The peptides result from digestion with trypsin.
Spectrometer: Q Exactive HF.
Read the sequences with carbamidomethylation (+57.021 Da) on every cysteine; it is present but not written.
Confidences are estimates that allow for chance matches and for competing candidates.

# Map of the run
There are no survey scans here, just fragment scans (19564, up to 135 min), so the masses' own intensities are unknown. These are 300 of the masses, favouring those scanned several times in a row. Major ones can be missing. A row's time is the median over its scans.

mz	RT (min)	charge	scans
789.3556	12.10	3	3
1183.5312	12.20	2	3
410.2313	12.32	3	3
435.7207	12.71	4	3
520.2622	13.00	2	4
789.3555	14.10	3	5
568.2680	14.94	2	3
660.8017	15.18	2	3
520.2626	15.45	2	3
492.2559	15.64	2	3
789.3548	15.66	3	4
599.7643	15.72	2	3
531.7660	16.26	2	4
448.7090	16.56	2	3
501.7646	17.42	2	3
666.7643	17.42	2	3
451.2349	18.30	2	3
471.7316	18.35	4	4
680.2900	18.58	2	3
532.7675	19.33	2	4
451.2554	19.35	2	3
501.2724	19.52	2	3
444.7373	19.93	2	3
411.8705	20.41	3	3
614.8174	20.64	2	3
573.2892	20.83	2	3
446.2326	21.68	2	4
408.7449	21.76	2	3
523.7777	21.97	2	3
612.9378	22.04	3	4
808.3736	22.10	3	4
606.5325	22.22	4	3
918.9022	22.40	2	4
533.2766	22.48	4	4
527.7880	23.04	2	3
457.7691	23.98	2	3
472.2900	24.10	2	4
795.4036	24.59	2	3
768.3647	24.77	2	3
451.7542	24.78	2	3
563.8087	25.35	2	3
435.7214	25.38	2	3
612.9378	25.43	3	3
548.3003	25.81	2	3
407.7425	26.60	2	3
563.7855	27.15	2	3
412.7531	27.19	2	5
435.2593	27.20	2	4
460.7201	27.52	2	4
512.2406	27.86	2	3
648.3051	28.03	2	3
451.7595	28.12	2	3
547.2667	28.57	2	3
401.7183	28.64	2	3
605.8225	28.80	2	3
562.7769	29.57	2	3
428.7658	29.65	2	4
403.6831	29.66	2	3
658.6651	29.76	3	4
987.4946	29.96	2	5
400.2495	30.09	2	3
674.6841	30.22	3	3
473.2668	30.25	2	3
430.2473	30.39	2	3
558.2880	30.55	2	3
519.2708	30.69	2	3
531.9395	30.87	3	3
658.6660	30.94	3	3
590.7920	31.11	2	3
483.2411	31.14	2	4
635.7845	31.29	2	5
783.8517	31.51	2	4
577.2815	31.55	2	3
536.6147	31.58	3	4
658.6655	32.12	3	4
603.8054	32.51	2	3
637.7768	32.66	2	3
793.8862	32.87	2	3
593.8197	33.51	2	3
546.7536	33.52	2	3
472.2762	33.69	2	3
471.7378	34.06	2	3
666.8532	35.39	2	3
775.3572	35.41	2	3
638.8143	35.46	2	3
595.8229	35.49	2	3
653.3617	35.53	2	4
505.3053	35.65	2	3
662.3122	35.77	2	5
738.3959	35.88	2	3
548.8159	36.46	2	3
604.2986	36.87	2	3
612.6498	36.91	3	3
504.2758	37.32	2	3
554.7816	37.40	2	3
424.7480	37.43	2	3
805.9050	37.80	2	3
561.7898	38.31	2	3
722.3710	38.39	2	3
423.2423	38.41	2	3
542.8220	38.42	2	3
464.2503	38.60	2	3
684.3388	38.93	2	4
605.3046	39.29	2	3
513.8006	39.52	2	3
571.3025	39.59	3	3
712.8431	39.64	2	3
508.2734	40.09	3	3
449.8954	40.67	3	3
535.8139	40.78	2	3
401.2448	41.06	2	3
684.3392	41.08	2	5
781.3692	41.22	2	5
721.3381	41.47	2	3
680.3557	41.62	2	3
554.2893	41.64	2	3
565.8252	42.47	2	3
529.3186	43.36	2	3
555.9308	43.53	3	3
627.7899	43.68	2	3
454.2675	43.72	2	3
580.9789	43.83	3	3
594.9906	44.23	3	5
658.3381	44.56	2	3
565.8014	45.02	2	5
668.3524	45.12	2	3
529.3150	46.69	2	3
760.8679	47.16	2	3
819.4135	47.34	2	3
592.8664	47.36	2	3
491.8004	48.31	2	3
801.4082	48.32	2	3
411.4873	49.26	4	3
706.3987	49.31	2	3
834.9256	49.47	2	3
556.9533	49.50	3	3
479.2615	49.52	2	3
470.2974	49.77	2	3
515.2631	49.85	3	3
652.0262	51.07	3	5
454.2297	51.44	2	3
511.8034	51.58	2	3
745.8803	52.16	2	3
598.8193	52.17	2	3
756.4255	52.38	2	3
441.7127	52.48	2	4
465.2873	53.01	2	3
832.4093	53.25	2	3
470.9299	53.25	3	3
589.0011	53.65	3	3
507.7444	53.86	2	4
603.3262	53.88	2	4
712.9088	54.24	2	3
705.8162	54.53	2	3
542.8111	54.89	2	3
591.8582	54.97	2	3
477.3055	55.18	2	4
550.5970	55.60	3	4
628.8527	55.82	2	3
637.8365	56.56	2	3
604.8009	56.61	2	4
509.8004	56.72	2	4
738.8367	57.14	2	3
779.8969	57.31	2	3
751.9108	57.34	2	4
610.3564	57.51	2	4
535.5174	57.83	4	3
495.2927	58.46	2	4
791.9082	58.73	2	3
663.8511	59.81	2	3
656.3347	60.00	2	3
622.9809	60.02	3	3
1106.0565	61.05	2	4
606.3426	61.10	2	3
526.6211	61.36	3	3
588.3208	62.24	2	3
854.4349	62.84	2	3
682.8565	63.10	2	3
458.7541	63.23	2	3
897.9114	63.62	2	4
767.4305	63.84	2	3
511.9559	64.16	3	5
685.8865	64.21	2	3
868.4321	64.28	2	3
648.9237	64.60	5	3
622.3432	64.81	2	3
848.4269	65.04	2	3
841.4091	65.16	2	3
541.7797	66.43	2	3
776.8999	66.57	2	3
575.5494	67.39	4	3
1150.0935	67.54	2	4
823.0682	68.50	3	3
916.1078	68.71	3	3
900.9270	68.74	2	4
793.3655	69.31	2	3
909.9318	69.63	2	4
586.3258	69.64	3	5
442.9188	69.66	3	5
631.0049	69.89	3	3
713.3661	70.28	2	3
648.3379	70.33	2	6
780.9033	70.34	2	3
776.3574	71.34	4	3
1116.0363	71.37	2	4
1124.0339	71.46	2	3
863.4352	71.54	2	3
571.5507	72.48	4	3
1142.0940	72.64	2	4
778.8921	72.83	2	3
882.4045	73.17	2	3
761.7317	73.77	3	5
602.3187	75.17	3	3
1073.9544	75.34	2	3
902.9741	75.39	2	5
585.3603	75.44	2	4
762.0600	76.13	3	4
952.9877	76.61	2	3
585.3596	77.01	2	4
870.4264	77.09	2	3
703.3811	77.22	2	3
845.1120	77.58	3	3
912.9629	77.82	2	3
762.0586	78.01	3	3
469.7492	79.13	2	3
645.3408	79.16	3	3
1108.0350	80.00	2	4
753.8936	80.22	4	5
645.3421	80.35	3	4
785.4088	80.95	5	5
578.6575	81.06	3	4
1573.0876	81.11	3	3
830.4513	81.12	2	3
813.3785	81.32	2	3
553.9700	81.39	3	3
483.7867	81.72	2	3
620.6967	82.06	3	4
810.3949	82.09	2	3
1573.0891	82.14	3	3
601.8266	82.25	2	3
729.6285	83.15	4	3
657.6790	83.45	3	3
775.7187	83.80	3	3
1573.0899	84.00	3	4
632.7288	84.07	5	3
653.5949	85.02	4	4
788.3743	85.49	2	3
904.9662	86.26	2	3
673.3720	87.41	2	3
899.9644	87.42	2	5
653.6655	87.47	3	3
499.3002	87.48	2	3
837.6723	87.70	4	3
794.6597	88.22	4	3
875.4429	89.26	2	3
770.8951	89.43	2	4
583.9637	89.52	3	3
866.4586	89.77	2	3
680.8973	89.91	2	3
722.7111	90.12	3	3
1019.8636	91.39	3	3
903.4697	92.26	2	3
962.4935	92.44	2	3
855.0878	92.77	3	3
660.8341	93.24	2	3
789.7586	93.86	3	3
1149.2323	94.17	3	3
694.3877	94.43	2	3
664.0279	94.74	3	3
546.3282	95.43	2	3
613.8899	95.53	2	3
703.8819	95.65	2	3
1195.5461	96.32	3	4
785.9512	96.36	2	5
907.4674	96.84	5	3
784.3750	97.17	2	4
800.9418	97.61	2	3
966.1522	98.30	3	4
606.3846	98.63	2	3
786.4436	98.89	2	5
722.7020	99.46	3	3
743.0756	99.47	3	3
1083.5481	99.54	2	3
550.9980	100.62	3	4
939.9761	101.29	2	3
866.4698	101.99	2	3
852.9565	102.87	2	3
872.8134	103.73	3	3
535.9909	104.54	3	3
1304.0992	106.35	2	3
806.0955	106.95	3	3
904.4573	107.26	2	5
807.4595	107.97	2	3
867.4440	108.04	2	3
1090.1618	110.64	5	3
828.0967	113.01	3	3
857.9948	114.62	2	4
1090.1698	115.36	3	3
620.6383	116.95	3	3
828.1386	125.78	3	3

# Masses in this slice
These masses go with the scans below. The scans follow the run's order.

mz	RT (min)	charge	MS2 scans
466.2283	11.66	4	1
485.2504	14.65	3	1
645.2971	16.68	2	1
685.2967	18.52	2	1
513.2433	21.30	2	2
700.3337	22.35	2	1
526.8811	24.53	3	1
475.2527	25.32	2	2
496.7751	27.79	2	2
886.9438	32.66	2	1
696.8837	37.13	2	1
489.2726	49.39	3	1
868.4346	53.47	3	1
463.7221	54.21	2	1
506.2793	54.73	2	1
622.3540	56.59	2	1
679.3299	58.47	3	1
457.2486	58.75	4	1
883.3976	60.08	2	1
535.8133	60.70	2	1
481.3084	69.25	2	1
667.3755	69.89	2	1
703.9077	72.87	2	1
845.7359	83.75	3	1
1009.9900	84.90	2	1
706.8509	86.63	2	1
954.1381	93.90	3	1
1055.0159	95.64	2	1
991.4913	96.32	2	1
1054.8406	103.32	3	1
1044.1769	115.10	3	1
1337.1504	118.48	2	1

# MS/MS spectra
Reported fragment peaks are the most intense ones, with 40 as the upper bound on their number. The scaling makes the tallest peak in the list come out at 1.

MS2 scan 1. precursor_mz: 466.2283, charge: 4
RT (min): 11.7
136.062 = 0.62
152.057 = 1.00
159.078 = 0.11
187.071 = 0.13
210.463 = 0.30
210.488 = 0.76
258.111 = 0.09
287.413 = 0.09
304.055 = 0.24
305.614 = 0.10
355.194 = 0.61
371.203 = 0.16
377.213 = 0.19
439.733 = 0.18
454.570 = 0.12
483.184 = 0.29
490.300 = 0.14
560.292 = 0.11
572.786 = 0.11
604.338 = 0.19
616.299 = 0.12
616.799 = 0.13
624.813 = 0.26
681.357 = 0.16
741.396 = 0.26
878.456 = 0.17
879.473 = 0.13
Proposed peptide: QDAGEINQQHHNLTTR - high, 90%
Fragment assignments: y6++ = 371.203, y3+ = 377.213, y7++ = 439.733, y11+++ = 454.570, b5-H2O+ = 483.184, y4+ = 490.300, y5+ = 604.338, y10-NH3++ = 616.299, y10-NH3++ iso1 = 616.799, y10++ = 624.813, y11++ = 681.357, y6+ = 741.396, y7+ = 878.456

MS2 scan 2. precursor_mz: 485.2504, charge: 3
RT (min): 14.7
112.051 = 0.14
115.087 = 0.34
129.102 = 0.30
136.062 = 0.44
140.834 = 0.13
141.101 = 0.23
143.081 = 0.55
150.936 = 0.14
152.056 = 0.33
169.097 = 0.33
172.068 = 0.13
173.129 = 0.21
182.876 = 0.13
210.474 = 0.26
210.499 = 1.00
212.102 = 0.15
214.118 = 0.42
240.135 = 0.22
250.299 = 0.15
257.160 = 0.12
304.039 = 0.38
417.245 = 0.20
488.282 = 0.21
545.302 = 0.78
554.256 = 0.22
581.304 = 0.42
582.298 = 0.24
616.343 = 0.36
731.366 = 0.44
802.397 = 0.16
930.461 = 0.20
Proposed peptide: AAAAPAAGAADAGAGAAAK - very high, 99%
Fragment assignments: a2+ = 115.087, y1-H2O+ = 129.102, AP-CO internal = 141.101, b2+ = 143.081, AP internal = 169.097, b3+ = 214.118, AAP internal = 240.135, y5+ = 417.245, y6+ = 488.282, y7+ = 545.302, b8+ = 581.304, y8+ = 616.343, y9+ = 731.366, y10+ = 802.397, y12+ = 930.461

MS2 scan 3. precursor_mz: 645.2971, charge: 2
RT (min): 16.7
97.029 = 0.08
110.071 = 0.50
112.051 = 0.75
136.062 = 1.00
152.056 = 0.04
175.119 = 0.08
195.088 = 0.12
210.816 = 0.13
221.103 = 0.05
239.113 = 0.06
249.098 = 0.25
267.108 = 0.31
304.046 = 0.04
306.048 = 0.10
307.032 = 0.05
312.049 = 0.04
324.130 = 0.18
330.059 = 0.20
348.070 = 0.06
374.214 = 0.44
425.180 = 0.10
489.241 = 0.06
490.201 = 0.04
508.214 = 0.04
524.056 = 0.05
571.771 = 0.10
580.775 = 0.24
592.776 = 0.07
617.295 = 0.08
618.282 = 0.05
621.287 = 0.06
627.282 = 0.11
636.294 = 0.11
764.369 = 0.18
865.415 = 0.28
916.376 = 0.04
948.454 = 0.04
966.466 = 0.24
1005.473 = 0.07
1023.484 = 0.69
Proposed peptide: GTHETKDQSMR - high, 90%
Fragment assignments: imm. H = 110.071, y1+ = 175.119, b4+ = 425.180, b5-H2O+ = 508.214, prec-H2O++ = 636.294, y6+ = 764.369, y7+ = 865.415

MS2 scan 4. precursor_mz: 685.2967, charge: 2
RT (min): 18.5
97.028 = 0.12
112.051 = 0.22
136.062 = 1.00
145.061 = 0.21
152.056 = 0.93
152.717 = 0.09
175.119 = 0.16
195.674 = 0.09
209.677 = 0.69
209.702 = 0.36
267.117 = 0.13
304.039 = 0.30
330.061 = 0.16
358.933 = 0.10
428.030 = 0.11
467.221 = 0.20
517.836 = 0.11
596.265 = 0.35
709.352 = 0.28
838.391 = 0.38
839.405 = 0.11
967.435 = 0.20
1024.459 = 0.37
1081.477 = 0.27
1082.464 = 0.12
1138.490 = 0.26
Proposed peptide: SGSGGGEEIEYER - very high, 99%
Fragment assignments: b2+ = 145.061, y1+ = 175.119, y3+ = 467.221, y4+ = 596.265, y5+ = 709.352, y6+ = 838.391, y7+ = 967.435, y8+ = 1024.459, y9+ = 1081.477, y10+ = 1138.490

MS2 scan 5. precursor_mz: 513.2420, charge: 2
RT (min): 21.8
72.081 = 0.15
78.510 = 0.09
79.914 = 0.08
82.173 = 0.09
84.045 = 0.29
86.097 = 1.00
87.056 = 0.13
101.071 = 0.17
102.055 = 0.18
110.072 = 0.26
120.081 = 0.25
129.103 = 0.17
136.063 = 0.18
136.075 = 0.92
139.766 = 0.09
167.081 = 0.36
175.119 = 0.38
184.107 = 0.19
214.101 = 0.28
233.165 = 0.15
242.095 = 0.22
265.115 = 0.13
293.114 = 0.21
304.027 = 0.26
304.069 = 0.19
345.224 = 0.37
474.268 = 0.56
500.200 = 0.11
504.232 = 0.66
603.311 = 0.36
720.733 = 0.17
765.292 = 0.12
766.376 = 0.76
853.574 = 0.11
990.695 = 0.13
Proposed peptide: QMYEEGIR - high, 95%
Fragment assignments: imm. E-H2O = 84.045, imm. L/I = 86.097, a1+ = 101.071, imm. E = 102.055, imm. Y = 136.075, y1+ = 175.119, b2-H2O+ = 242.095, YE internal = 293.114, y3+ = 345.224, y4+ = 474.268, prec-H2O++ = 504.232, y5+ = 603.311, y6+ = 766.376

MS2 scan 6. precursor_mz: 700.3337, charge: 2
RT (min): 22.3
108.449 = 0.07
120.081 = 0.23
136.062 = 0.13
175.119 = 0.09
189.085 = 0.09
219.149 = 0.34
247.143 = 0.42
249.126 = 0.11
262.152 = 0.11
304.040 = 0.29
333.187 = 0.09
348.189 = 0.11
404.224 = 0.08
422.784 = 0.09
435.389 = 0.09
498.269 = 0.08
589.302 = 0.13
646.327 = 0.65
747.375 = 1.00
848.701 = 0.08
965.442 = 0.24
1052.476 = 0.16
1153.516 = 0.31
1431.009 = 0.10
Proposed peptide: unassigned

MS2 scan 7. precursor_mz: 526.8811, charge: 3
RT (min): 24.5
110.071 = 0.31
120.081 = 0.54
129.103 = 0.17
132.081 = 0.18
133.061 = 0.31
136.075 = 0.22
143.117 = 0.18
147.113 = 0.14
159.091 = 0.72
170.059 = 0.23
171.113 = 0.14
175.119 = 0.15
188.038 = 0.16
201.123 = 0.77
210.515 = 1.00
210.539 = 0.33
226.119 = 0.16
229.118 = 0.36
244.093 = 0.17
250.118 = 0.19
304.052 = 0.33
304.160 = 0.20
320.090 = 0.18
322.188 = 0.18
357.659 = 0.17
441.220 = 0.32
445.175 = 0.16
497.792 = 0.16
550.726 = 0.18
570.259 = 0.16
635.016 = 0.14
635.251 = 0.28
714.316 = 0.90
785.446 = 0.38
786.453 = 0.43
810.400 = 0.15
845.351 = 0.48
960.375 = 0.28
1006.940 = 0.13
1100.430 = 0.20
Proposed peptide: VEWGM[Oxidation]DMGSEHER - very high, 99%
Fragment assignments: imm. H = 110.071, imm. W = 159.091, y1+ = 175.119, a2+ = 201.123, b2+ = 229.118, y2+ = 304.160, GM[Oxidation]D internal = 320.090, y6++ = 357.659, y3+ = 441.220, y4+ = 570.259, y6+ = 714.316, y7+ = 845.351, y8+ = 960.375, y10-CH4SO+ = 1100.430

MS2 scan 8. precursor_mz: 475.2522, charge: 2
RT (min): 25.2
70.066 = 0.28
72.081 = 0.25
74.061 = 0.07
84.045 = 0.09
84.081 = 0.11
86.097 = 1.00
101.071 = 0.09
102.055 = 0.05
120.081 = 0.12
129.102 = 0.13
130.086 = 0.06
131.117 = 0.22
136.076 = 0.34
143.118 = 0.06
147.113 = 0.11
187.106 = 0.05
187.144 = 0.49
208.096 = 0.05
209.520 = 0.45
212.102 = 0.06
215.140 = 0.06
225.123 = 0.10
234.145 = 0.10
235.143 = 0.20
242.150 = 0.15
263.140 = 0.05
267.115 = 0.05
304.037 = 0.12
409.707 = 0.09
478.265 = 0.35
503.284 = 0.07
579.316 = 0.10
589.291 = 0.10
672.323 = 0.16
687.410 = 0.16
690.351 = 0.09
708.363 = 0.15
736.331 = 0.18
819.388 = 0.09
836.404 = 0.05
Proposed peptide: LQETPFSK - very high, 99%
Fragment assignments: imm. P = 70.066, imm. T = 74.061, imm. E-H2O = 84.045, imm. K-NH3 = 84.081, imm. L/I = 86.097, imm. Q = 101.071, imm. E = 102.055, imm. F = 120.081, y1-H2O+ = 129.102, y1-NH3+ = 130.086, y1+ = 147.113, b2-NH3+ = 225.123, y2+ = 234.145, b2+ = 242.150, y7-H2O++ = 409.707, y4+ = 478.265, y5+ = 579.316, y6-H2O+ = 690.351, y6+ = 708.363, y7-NH3+ = 819.388, y7+ = 836.404

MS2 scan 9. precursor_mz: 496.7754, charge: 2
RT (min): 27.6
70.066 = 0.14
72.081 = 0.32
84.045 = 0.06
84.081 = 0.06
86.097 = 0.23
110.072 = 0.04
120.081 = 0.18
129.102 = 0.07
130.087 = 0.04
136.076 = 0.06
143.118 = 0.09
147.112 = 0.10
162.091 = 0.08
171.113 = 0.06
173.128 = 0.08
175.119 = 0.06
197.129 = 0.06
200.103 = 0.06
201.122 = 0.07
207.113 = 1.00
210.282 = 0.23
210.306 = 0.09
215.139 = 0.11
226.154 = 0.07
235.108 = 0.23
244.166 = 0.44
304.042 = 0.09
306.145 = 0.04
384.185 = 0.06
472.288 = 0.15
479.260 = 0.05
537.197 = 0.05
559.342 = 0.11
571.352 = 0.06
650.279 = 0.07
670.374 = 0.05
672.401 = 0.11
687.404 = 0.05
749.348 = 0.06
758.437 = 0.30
Proposed peptide: SFAQTTLPK - very high, 99%
Fragment assignments: imm. P = 70.066, imm. Q-NH3 = 84.045, imm. K-NH3 = 84.081, imm. L/I = 86.097, imm. F = 120.081, y1-H2O+ = 129.102, y1-NH3+ = 130.087, y1+ = 147.112, TL-H2O internal = 197.129, AQ internal = 200.103, a2+ = 207.113, TL internal = 215.139, y2-H2O+ = 226.154, b2+ = 235.108, y2+ = 244.166, b3+ = 306.145, y5+ = 559.342, y6-NH3+ = 670.374, y6+ = 687.404, y7+ = 758.437

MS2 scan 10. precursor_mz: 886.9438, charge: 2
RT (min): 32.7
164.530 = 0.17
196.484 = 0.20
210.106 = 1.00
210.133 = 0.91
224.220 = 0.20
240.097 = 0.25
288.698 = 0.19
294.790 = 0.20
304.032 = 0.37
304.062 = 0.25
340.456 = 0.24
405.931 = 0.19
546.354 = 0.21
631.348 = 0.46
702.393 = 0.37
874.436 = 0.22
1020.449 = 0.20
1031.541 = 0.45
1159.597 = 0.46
Proposed peptide: EVEQQQDTLASQIQR - high, 90%
Fragment assignments: y5+ = 631.348, y6+ = 702.393, y9+ = 1031.541, y10+ = 1159.597

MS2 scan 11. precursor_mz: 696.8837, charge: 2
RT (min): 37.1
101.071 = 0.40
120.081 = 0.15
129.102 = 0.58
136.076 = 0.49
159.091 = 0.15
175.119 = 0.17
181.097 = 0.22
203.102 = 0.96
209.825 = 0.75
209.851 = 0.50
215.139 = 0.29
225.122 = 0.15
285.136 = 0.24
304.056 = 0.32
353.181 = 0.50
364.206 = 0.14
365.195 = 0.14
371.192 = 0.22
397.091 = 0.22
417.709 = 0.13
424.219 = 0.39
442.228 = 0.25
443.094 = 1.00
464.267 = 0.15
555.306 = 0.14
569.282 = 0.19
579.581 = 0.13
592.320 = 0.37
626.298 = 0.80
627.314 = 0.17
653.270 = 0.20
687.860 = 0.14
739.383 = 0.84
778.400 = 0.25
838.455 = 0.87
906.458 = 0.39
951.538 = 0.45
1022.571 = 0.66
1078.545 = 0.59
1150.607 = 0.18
Proposed peptide: ELQALVLGHQER - very high, 99%
Fragment assignments: imm. Q = 101.071, y1+ = 175.119, a2+ = 215.139, b2-H2O+ = 225.122, b3-H2O+ = 353.181, b3+ = 371.192, b4-H2O+ = 424.219, b4+ = 442.228, b5+ = 555.306, y4+ = 569.282, y5+ = 626.298, y6+ = 739.383, y7+ = 838.455, y8+ = 951.538, y9+ = 1022.571

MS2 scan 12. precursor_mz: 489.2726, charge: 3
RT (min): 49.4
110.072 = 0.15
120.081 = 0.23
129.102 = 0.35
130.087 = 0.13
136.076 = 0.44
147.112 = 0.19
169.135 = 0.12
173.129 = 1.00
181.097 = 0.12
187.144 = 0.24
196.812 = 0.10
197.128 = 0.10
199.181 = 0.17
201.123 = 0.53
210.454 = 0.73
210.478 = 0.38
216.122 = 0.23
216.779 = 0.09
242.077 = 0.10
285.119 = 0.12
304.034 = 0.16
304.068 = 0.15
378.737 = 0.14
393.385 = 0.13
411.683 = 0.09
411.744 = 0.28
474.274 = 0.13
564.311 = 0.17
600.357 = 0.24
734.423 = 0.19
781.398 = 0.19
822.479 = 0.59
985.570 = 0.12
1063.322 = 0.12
Proposed peptide: SLLGDSAPTLHLNK - low, 60%; else something else - low, 40%
Fragment assignments: imm. H = 110.072, y1-H2O+ = 129.102, y1-NH3+ = 130.087, y1+ = 147.112, a2+ = 173.129, b2+ = 201.123, y7++ = 411.744, y7+ = 822.479

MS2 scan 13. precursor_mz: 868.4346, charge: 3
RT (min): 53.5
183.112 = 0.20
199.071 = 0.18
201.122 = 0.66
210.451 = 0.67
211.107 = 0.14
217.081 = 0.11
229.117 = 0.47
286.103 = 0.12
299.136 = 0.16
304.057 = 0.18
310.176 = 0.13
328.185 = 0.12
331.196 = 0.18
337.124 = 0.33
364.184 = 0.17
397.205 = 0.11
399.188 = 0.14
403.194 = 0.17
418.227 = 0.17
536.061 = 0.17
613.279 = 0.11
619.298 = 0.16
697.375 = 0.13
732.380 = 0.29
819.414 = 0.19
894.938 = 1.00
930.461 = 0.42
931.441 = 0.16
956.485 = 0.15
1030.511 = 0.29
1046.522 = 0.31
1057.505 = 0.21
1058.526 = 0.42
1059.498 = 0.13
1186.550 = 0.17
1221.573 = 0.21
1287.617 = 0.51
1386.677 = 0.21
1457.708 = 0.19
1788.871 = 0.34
Proposed peptide: EVVSESLAPSFAVTETHSSVQSPSK - very high, 99%
Fragment assignments: SE-H2O internal = 199.071, a2+ = 201.122, b2-H2O+ = 211.107, SE internal = 217.081, b2+ = 229.117, b3-H2O+ = 310.176, b3+ = 328.185, y3+ = 331.196, b4-H2O+ = 397.205, APSF internal = 403.194, y4+ = 418.227, b6-H2O+ = 613.279, y7+ = 732.380, y8+ = 819.414, y17++ = 894.938, y18++ = 930.461, y9+ = 956.485, y20++ = 1030.511, y11+ = 1186.550, y12+ = 1287.617, y13+ = 1386.677, y14+ = 1457.708, y17+ = 1788.871

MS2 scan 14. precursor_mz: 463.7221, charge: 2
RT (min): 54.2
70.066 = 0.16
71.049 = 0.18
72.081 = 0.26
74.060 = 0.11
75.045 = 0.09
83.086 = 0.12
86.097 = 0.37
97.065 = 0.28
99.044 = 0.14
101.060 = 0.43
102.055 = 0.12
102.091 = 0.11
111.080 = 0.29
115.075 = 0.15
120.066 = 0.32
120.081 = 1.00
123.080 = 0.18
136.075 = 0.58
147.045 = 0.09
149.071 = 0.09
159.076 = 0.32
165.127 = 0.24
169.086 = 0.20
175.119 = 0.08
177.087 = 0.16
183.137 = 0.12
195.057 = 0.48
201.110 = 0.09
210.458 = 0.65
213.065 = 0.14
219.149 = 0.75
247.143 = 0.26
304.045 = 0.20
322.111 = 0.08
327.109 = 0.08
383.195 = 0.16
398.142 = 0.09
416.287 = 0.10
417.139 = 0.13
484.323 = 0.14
Proposed peptide: not identified

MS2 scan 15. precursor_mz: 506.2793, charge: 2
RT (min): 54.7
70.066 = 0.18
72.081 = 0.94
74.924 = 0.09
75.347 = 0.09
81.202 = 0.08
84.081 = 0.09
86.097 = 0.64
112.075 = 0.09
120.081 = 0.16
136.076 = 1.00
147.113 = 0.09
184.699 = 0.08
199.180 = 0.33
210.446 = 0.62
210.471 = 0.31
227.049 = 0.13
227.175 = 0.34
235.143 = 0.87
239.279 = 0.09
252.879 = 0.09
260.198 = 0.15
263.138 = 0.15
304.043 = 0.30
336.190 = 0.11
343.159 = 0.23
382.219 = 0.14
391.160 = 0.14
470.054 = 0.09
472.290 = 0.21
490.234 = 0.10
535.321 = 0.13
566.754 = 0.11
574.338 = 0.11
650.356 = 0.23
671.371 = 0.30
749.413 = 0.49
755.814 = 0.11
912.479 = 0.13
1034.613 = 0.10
Proposed peptide: VYVDQFLK - very high, 99%
Fragment assignments: imm. V = 72.081, imm. K-NH3 = 84.081, imm. L/I = 86.097, imm. F = 120.081, imm. Y = 136.076, y1+ = 147.113, a2+ = 235.143, y2+ = 260.198, b2+ = 263.138, VDQ internal = 343.159, DQF internal = 391.160, y4+ = 535.321, y5+ = 650.356, y6+ = 749.413, y7+ = 912.479

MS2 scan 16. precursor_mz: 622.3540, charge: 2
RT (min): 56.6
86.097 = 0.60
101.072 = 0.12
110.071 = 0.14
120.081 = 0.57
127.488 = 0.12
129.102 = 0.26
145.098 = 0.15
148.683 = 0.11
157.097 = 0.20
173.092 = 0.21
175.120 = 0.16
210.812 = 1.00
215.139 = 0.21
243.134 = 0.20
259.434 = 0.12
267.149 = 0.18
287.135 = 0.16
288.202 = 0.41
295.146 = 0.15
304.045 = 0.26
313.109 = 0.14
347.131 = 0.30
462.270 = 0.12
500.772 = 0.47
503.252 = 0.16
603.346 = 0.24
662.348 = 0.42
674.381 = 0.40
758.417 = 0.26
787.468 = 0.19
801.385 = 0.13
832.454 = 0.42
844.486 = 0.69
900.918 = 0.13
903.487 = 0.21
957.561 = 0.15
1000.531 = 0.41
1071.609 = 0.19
Proposed peptide: TAGGLGLAVTDIR - very high, 99%
Fragment assignments: imm. L/I = 86.097, a2+ = 145.098, b2+ = 173.092, y1+ = 175.120, b4+ = 287.135, y2+ = 288.202, y5+ = 603.346, y6+ = 674.381, y7+ = 787.468, y8+ = 844.486, y9+ = 957.561, y11+ = 1071.609
Probable co-eluting peptide: GVSPAGLAESLSR, 2+, precursor 622.34. Ions: b2+ = 157.097, y4+ = 462.270, y6+ = 662.348, y8+ = 832.454, y9+ = 903.487

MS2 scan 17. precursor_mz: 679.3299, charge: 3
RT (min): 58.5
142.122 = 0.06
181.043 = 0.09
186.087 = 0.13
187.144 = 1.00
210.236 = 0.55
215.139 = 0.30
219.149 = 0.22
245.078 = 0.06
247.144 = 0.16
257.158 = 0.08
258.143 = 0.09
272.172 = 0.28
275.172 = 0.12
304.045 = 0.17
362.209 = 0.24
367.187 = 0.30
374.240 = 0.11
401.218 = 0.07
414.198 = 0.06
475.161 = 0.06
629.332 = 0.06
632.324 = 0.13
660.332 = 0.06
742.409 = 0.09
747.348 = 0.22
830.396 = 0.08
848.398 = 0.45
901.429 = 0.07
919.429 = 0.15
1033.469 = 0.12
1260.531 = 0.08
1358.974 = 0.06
Proposed peptide: TIFVANLDENATDEEVQK - very high, 99%
Fragment assignments: AN internal = 186.087, a2+ = 187.144, b2+ = 215.139, FV-CO internal = 219.149, DE internal = 245.078, FV internal = 247.144, y2-H2O+ = 257.158, y2-NH3+ = 258.143, y2+ = 275.172, b3+ = 362.209, y3+ = 374.240, ANLD internal = 414.198, b6-NH3+ = 629.332, y5+ = 632.324, b7-NH3+ = 742.409, y6+ = 747.348, y7-H2O+ = 830.396, y7+ = 848.398, y8-H2O+ = 901.429, y8+ = 919.429, y9+ = 1033.469, y11-NH3+ = 1260.531

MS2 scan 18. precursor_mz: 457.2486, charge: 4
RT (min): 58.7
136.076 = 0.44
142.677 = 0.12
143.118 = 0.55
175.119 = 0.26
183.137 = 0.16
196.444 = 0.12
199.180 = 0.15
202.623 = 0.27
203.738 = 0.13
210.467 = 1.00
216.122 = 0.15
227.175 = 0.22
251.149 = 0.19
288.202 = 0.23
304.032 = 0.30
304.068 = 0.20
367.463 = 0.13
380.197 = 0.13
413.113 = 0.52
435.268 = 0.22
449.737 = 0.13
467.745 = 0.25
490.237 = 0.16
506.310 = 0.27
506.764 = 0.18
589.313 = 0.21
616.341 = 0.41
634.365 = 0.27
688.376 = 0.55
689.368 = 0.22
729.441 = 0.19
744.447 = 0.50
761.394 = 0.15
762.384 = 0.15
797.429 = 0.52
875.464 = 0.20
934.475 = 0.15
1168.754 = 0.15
Proposed peptide: QALHSLELHYQAFLR - very high, 99%
Fragment assignments: imm. Y = 136.076, y1+ = 175.119, y2+ = 288.202, y3+ = 435.268, y7++ = 467.745, y4+ = 506.310, b9-NH3++ = 506.764, y5+ = 634.365, b7-H2O+ = 761.394, b7-NH3+ = 762.384, y6+ = 797.429, b8-NH3+ = 875.464, y7+ = 934.475

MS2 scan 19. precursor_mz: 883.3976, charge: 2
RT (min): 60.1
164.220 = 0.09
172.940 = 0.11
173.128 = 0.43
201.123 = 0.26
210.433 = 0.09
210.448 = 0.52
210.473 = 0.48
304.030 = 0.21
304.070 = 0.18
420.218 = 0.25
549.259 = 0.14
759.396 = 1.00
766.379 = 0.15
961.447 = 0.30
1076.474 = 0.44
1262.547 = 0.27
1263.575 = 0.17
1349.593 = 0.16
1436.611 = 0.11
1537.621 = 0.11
Proposed peptide: SLESSWDSDPLEGTSR - very high, 99%
Fragment assignments: a2+ = 173.128, b2+ = 201.123, y4+ = 420.218, y5+ = 549.259, y7+ = 759.396, y9+ = 961.447, y10+ = 1076.474, y11+ = 1262.547, y12+ = 1349.593, y13+ = 1436.611

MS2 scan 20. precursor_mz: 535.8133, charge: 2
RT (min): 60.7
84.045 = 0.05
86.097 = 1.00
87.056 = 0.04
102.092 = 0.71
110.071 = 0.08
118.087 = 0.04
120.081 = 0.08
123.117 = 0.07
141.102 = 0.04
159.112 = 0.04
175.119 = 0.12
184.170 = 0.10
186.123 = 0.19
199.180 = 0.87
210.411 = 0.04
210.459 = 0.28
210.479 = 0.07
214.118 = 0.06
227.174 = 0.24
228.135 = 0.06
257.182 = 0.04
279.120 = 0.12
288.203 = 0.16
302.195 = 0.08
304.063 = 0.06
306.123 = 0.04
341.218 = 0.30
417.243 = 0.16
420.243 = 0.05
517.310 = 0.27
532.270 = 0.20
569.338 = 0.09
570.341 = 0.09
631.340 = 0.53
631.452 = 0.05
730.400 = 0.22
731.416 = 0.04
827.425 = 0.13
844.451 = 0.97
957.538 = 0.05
Proposed peptide: LINVVDELR - very high, 99%
Fragment assignments: imm. E-H2O = 84.045, imm. L/I = 86.097, imm. N = 87.056, y1+ = 175.119, NV-CO internal = 186.123, a2+ = 199.180, NV internal = 214.118, b2+ = 227.174, IN internal = 228.135, y2+ = 288.203, b3+ = 341.218, y3+ = 417.243, y4+ = 532.270, y5+ = 631.340, y6+ = 730.400, y7-NH3+ = 827.425, y7+ = 844.451, y8+ = 957.538

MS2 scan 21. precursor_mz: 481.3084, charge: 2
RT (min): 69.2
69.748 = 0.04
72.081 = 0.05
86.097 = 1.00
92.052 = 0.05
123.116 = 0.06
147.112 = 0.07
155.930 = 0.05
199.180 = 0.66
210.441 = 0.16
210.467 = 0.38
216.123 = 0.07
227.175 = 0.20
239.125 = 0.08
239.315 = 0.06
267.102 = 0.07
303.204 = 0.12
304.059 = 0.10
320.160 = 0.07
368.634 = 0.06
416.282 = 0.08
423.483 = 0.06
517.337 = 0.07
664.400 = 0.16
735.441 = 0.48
Proposed peptide: LLAFTLGVK - very high, 99%
Fragment assignments: imm. V = 72.081, imm. L/I = 86.097, y1+ = 147.112, a2+ = 199.180, b2+ = 227.175, y3+ = 303.204, AFT internal = 320.160, y4+ = 416.282, y5+ = 517.337, y6+ = 664.400, y7+ = 735.441

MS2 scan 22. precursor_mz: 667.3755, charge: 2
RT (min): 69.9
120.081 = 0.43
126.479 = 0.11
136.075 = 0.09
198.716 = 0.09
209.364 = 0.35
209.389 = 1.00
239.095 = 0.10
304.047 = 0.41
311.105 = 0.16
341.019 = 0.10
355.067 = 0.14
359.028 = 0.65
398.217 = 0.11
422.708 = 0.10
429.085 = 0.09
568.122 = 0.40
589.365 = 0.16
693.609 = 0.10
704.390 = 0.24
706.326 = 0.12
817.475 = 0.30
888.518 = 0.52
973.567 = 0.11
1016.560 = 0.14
Proposed peptide: LGFQAIDTTVLR - high, 90%
Fragment assignments: imm. F = 120.081, y5+ = 589.365, y6+ = 704.390, y7+ = 817.475, y8+ = 888.518, y9+ = 1016.560

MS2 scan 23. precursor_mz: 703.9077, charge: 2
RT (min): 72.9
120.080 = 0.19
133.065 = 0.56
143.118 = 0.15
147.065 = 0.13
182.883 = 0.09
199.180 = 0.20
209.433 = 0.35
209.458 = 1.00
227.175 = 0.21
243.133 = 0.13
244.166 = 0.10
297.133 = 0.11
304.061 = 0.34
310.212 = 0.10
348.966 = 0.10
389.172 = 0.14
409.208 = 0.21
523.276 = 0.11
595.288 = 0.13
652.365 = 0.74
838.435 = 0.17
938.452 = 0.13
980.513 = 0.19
Proposed peptide: ILTVAAWPPDVPK - high, 90%
Fragment assignments: a2+ = 199.180, b2+ = 227.175, y2+ = 244.166, b3-H2O+ = 310.212, PPDV internal = 409.208, y6+ = 652.365, y7+ = 838.435, y9+ = 980.513

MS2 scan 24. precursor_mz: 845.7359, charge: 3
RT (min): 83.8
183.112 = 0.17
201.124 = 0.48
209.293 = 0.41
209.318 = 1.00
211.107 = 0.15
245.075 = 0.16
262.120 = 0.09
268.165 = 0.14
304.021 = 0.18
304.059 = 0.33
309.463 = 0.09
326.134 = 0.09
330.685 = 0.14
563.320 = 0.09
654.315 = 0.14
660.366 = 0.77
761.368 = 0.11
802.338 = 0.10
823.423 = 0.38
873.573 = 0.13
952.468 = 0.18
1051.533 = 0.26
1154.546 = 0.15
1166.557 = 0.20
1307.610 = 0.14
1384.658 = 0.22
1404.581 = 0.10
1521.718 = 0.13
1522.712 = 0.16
Proposed peptide: EVDEGEELLHFADVEYPTSISR - high, 90%
Fragment assignments: a2+ = 201.124, b2-H2O+ = 211.107, DE internal = 245.075, b3-H2O+ = 326.134, y6++ = 330.685, y6+ = 660.366, y13++ = 761.368, y7+ = 823.423, y8+ = 952.468, y9+ = 1051.533, y10+ = 1166.557, y12+ = 1384.658, y13+ = 1521.718, y13+ iso1 = 1522.712

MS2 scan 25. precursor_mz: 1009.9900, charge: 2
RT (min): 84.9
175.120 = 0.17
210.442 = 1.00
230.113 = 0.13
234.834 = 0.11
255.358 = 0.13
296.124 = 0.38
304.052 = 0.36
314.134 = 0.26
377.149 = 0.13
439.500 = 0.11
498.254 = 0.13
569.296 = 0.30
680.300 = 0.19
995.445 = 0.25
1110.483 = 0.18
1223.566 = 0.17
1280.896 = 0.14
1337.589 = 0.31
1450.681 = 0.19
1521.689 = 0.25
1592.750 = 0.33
Proposed peptide: DPTIAALNLDTVDENFDR - very high, 99%
Fragment assignments: y1+ = 175.120, b3-H2O+ = 296.124, b3+ = 314.134, NFD internal = 377.149, b5+ = 498.254, b6+ = 569.296, y5+ = 680.300, y8+ = 995.445, y9+ = 1110.483, y10+ = 1223.566, y11+ = 1337.589, y12+ = 1450.681, y13+ = 1521.689, y14+ = 1592.750

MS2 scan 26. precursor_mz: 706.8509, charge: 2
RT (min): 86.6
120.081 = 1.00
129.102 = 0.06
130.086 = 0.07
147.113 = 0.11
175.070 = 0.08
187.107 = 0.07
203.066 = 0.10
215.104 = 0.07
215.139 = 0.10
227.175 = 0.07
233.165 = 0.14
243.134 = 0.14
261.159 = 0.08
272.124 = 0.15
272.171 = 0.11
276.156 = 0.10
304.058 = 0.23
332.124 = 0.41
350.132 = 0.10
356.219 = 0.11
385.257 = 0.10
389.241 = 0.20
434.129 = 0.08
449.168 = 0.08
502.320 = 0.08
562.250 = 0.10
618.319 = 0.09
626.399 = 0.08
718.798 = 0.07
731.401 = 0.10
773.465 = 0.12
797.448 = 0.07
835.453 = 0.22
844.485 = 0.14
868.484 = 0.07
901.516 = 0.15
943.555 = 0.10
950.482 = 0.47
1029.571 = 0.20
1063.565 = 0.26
Proposed peptide: DSFLDEGFILEK - very high, 99%
Fragment assignments: imm. F = 120.081, y1-H2O+ = 129.102, y1-NH3+ = 130.086, y1+ = 147.113, a2+ = 175.070, b2+ = 203.066, LE-CO internal = 215.139, IL internal = 227.175, FL-CO internal = 233.165, LE internal = 243.134, FL internal = 261.159, y2+ = 276.156, b3-H2O+ = 332.124, b3+ = 350.132, ILE internal = 356.219, y3+ = 389.241, DEGF internal = 449.168, y4+ = 502.320, y7+ = 835.453, y8+ = 950.482, y9+ = 1063.565
Probable co-eluting peptide: DVGLQQFIQLPR, 2+, precursor 707.40. Ions: b2+ = 215.104, b3+ = 272.124, y2+ = 272.171, y3+ = 385.257, y5+ = 626.399, y6+ = 773.465

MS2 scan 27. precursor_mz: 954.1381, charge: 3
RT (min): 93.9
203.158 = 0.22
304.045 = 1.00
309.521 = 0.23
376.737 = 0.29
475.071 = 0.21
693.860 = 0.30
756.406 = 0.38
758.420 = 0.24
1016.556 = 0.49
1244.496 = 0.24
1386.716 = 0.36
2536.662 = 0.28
Proposed peptide: SIFASHIASTETNDPSWDQALDLLTK - low, 60%; else something else - low, 40%
Fragment assignments: y12++ = 693.860, b7+ = 756.406, y9+ = 1016.556, y12+ = 1386.716

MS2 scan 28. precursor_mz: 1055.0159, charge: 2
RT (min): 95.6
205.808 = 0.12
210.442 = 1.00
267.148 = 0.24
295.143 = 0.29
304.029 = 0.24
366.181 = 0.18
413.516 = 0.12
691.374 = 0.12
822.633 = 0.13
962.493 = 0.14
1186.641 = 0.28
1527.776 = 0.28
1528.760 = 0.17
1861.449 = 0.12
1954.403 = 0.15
Proposed peptide: FFAESPEDPVDALTTGVWK - high, 90%
Fragment assignments: a2+ = 267.148, b2+ = 295.143, b3+ = 366.181, y6+ = 691.374, y11+ = 1186.641, y14+ = 1527.776

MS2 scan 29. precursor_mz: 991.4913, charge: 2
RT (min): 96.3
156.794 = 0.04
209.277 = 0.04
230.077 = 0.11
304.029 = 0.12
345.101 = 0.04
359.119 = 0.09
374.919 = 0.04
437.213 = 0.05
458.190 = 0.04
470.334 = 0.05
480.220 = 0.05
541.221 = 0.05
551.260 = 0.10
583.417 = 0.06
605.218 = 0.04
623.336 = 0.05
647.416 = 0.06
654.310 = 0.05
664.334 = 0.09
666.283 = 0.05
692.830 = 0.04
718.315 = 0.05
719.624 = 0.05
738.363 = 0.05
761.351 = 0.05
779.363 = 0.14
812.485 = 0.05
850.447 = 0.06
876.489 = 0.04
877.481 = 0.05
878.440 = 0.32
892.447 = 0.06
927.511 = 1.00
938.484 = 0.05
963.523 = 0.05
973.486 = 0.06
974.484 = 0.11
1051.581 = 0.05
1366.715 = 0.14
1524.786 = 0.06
Proposed peptide: NDEVGTPFAITVDFESLK - high, 90%
Fragment assignments: b2+ = 230.077, b3+ = 359.119, b4+ = 458.190, y5+ = 623.336, y6+ = 738.363, y8+ = 938.484, y9+ = 1051.581, y12+ = 1366.715, y14+ = 1524.786

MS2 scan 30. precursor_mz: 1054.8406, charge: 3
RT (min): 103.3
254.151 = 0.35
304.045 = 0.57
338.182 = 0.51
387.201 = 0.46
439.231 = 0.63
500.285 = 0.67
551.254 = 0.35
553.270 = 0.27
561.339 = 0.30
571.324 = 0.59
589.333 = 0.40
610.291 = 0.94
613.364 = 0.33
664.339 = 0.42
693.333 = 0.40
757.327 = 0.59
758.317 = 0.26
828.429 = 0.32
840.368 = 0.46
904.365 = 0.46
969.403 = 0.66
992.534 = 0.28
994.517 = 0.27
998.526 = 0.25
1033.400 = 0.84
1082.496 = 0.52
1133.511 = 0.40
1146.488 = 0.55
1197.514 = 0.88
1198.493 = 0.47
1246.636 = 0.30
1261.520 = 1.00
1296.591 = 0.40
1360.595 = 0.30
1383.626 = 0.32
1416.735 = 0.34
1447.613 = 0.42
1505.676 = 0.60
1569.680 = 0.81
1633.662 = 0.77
Proposed peptide: ASLFGLLSGGTGQGLGIGESVDLEM[Oxidation]M[Oxidation]GNTYR - very high, 99%
Fragment assignments: b3-H2O+ = 254.151, y2+ = 338.182, y3+ = 439.231, y4+ = 553.270, a6+ = 561.339, b6-H2O+ = 571.324, b6+ = 589.333, y5+ = 610.291, y6-CH4SO+ = 693.333, y6+ = 757.327, y7-CH4SO+ = 840.368, y7+ = 904.365, y8-CH4SO+ = 969.403, y8+ = 1033.400, y9-CH4SO+ = 1082.496, y9+ = 1146.488, y10-CH4SO+ = 1197.514, b14+ = 1246.636, y10+ = 1261.520, y11-CH4SO+ = 1296.591, y11+ = 1360.595, b16+ = 1416.735, y12+ = 1447.613, y14-CH4SO+ = 1569.680, y14+ = 1633.662

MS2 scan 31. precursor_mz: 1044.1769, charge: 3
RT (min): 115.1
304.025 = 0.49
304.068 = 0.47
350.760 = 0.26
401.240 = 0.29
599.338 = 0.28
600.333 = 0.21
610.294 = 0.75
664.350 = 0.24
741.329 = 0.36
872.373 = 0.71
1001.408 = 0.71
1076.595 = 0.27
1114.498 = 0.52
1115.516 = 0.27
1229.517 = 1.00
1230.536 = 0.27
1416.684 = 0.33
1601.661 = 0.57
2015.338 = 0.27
Relative to scan 30, this peptide measures about 31.99 Da lighter. Recurring here: scan 30's y5+. Shifted by that mass: that scan's y7+ to 872.373, y8+ to 1001.408, y9+ to 1114.498, y10+ to 1229.517, y14+ to 1601.661.
Proposed peptide: ASLFGLLSGGTGQGLGIGESVDLEMMGNTYR - low, 60%; else something else - low, 40%
Fragment assignments: y5+ = 610.294, y6+ = 741.329, y7+ = 872.373, y8+ = 1001.408, y9+ = 1114.498, y10+ = 1229.517, y14+ = 1601.661

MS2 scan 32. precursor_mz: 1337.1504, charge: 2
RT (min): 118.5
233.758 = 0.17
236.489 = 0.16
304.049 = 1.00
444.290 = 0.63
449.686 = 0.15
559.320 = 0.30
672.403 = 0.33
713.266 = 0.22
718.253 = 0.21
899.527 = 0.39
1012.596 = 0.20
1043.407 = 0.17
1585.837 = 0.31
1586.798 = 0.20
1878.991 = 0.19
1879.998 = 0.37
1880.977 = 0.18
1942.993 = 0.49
Proposed peptide: EEGSEQAPLM[Oxidation]SEDELINIIDGVLR - high, 90%
Fragment assignments: y4+ = 444.290, y5+ = 559.320, y6+ = 672.403, b7-H2O+ = 713.266, y8+ = 899.527, y9+ = 1012.596, y14+ = 1585.837, y17+ = 1942.993

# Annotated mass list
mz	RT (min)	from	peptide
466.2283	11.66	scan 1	QDAGEINQQHHNLTTR
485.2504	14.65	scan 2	AAAAPAAGAADAGAGAAAK
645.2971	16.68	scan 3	GTHETKDQSMR
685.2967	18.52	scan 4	SGSGGGEEIEYER
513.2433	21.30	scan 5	QMYEEGIR
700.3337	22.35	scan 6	unlabelled
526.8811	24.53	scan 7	VEWGM[Oxidation]DMGSEHER
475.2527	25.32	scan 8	LQETPFSK
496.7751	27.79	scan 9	SFAQTTLPK
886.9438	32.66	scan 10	EVEQQQDTLASQIQR
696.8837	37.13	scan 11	ELQALVLGHQER
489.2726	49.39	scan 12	SLLGDSAPTLHLNK (uncertain)
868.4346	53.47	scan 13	EVVSESLAPSFAVTETHSSVQSPSK
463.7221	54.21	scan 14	unlabelled
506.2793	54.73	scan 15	VYVDQFLK
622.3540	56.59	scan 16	TAGGLGLAVTDIR
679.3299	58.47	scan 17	TIFVANLDENATDEEVQK
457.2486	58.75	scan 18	QALHSLELHYQAFLR
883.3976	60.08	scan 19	SLESSWDSDPLEGTSR
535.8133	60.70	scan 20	LINVVDELR
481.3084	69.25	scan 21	LLAFTLGVK
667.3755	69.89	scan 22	LGFQAIDTTVLR
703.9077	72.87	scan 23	ILTVAAWPPDVPK
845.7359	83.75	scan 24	EVDEGEELLHFADVEYPTSISR
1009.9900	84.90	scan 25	DPTIAALNLDTVDENFDR
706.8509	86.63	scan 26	DSFLDEGFILEK
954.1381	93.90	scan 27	SIFASHIASTETNDPSWDQALDLLTK (uncertain)
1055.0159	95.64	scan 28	FFAESPEDPVDALTTGVWK
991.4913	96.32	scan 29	NDEVGTPFAITVDFESLK
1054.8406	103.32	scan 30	ASLFGLLSGGTGQGLGIGESVDLEM[Oxidation]M[Oxidation]GNTYR
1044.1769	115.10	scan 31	ASLFGLLSGGTGQGLGIGESVDLEMMGNTYR (uncertain)
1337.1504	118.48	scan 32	EEGSEQAPLM[Oxidation]SEDELINIIDGVLR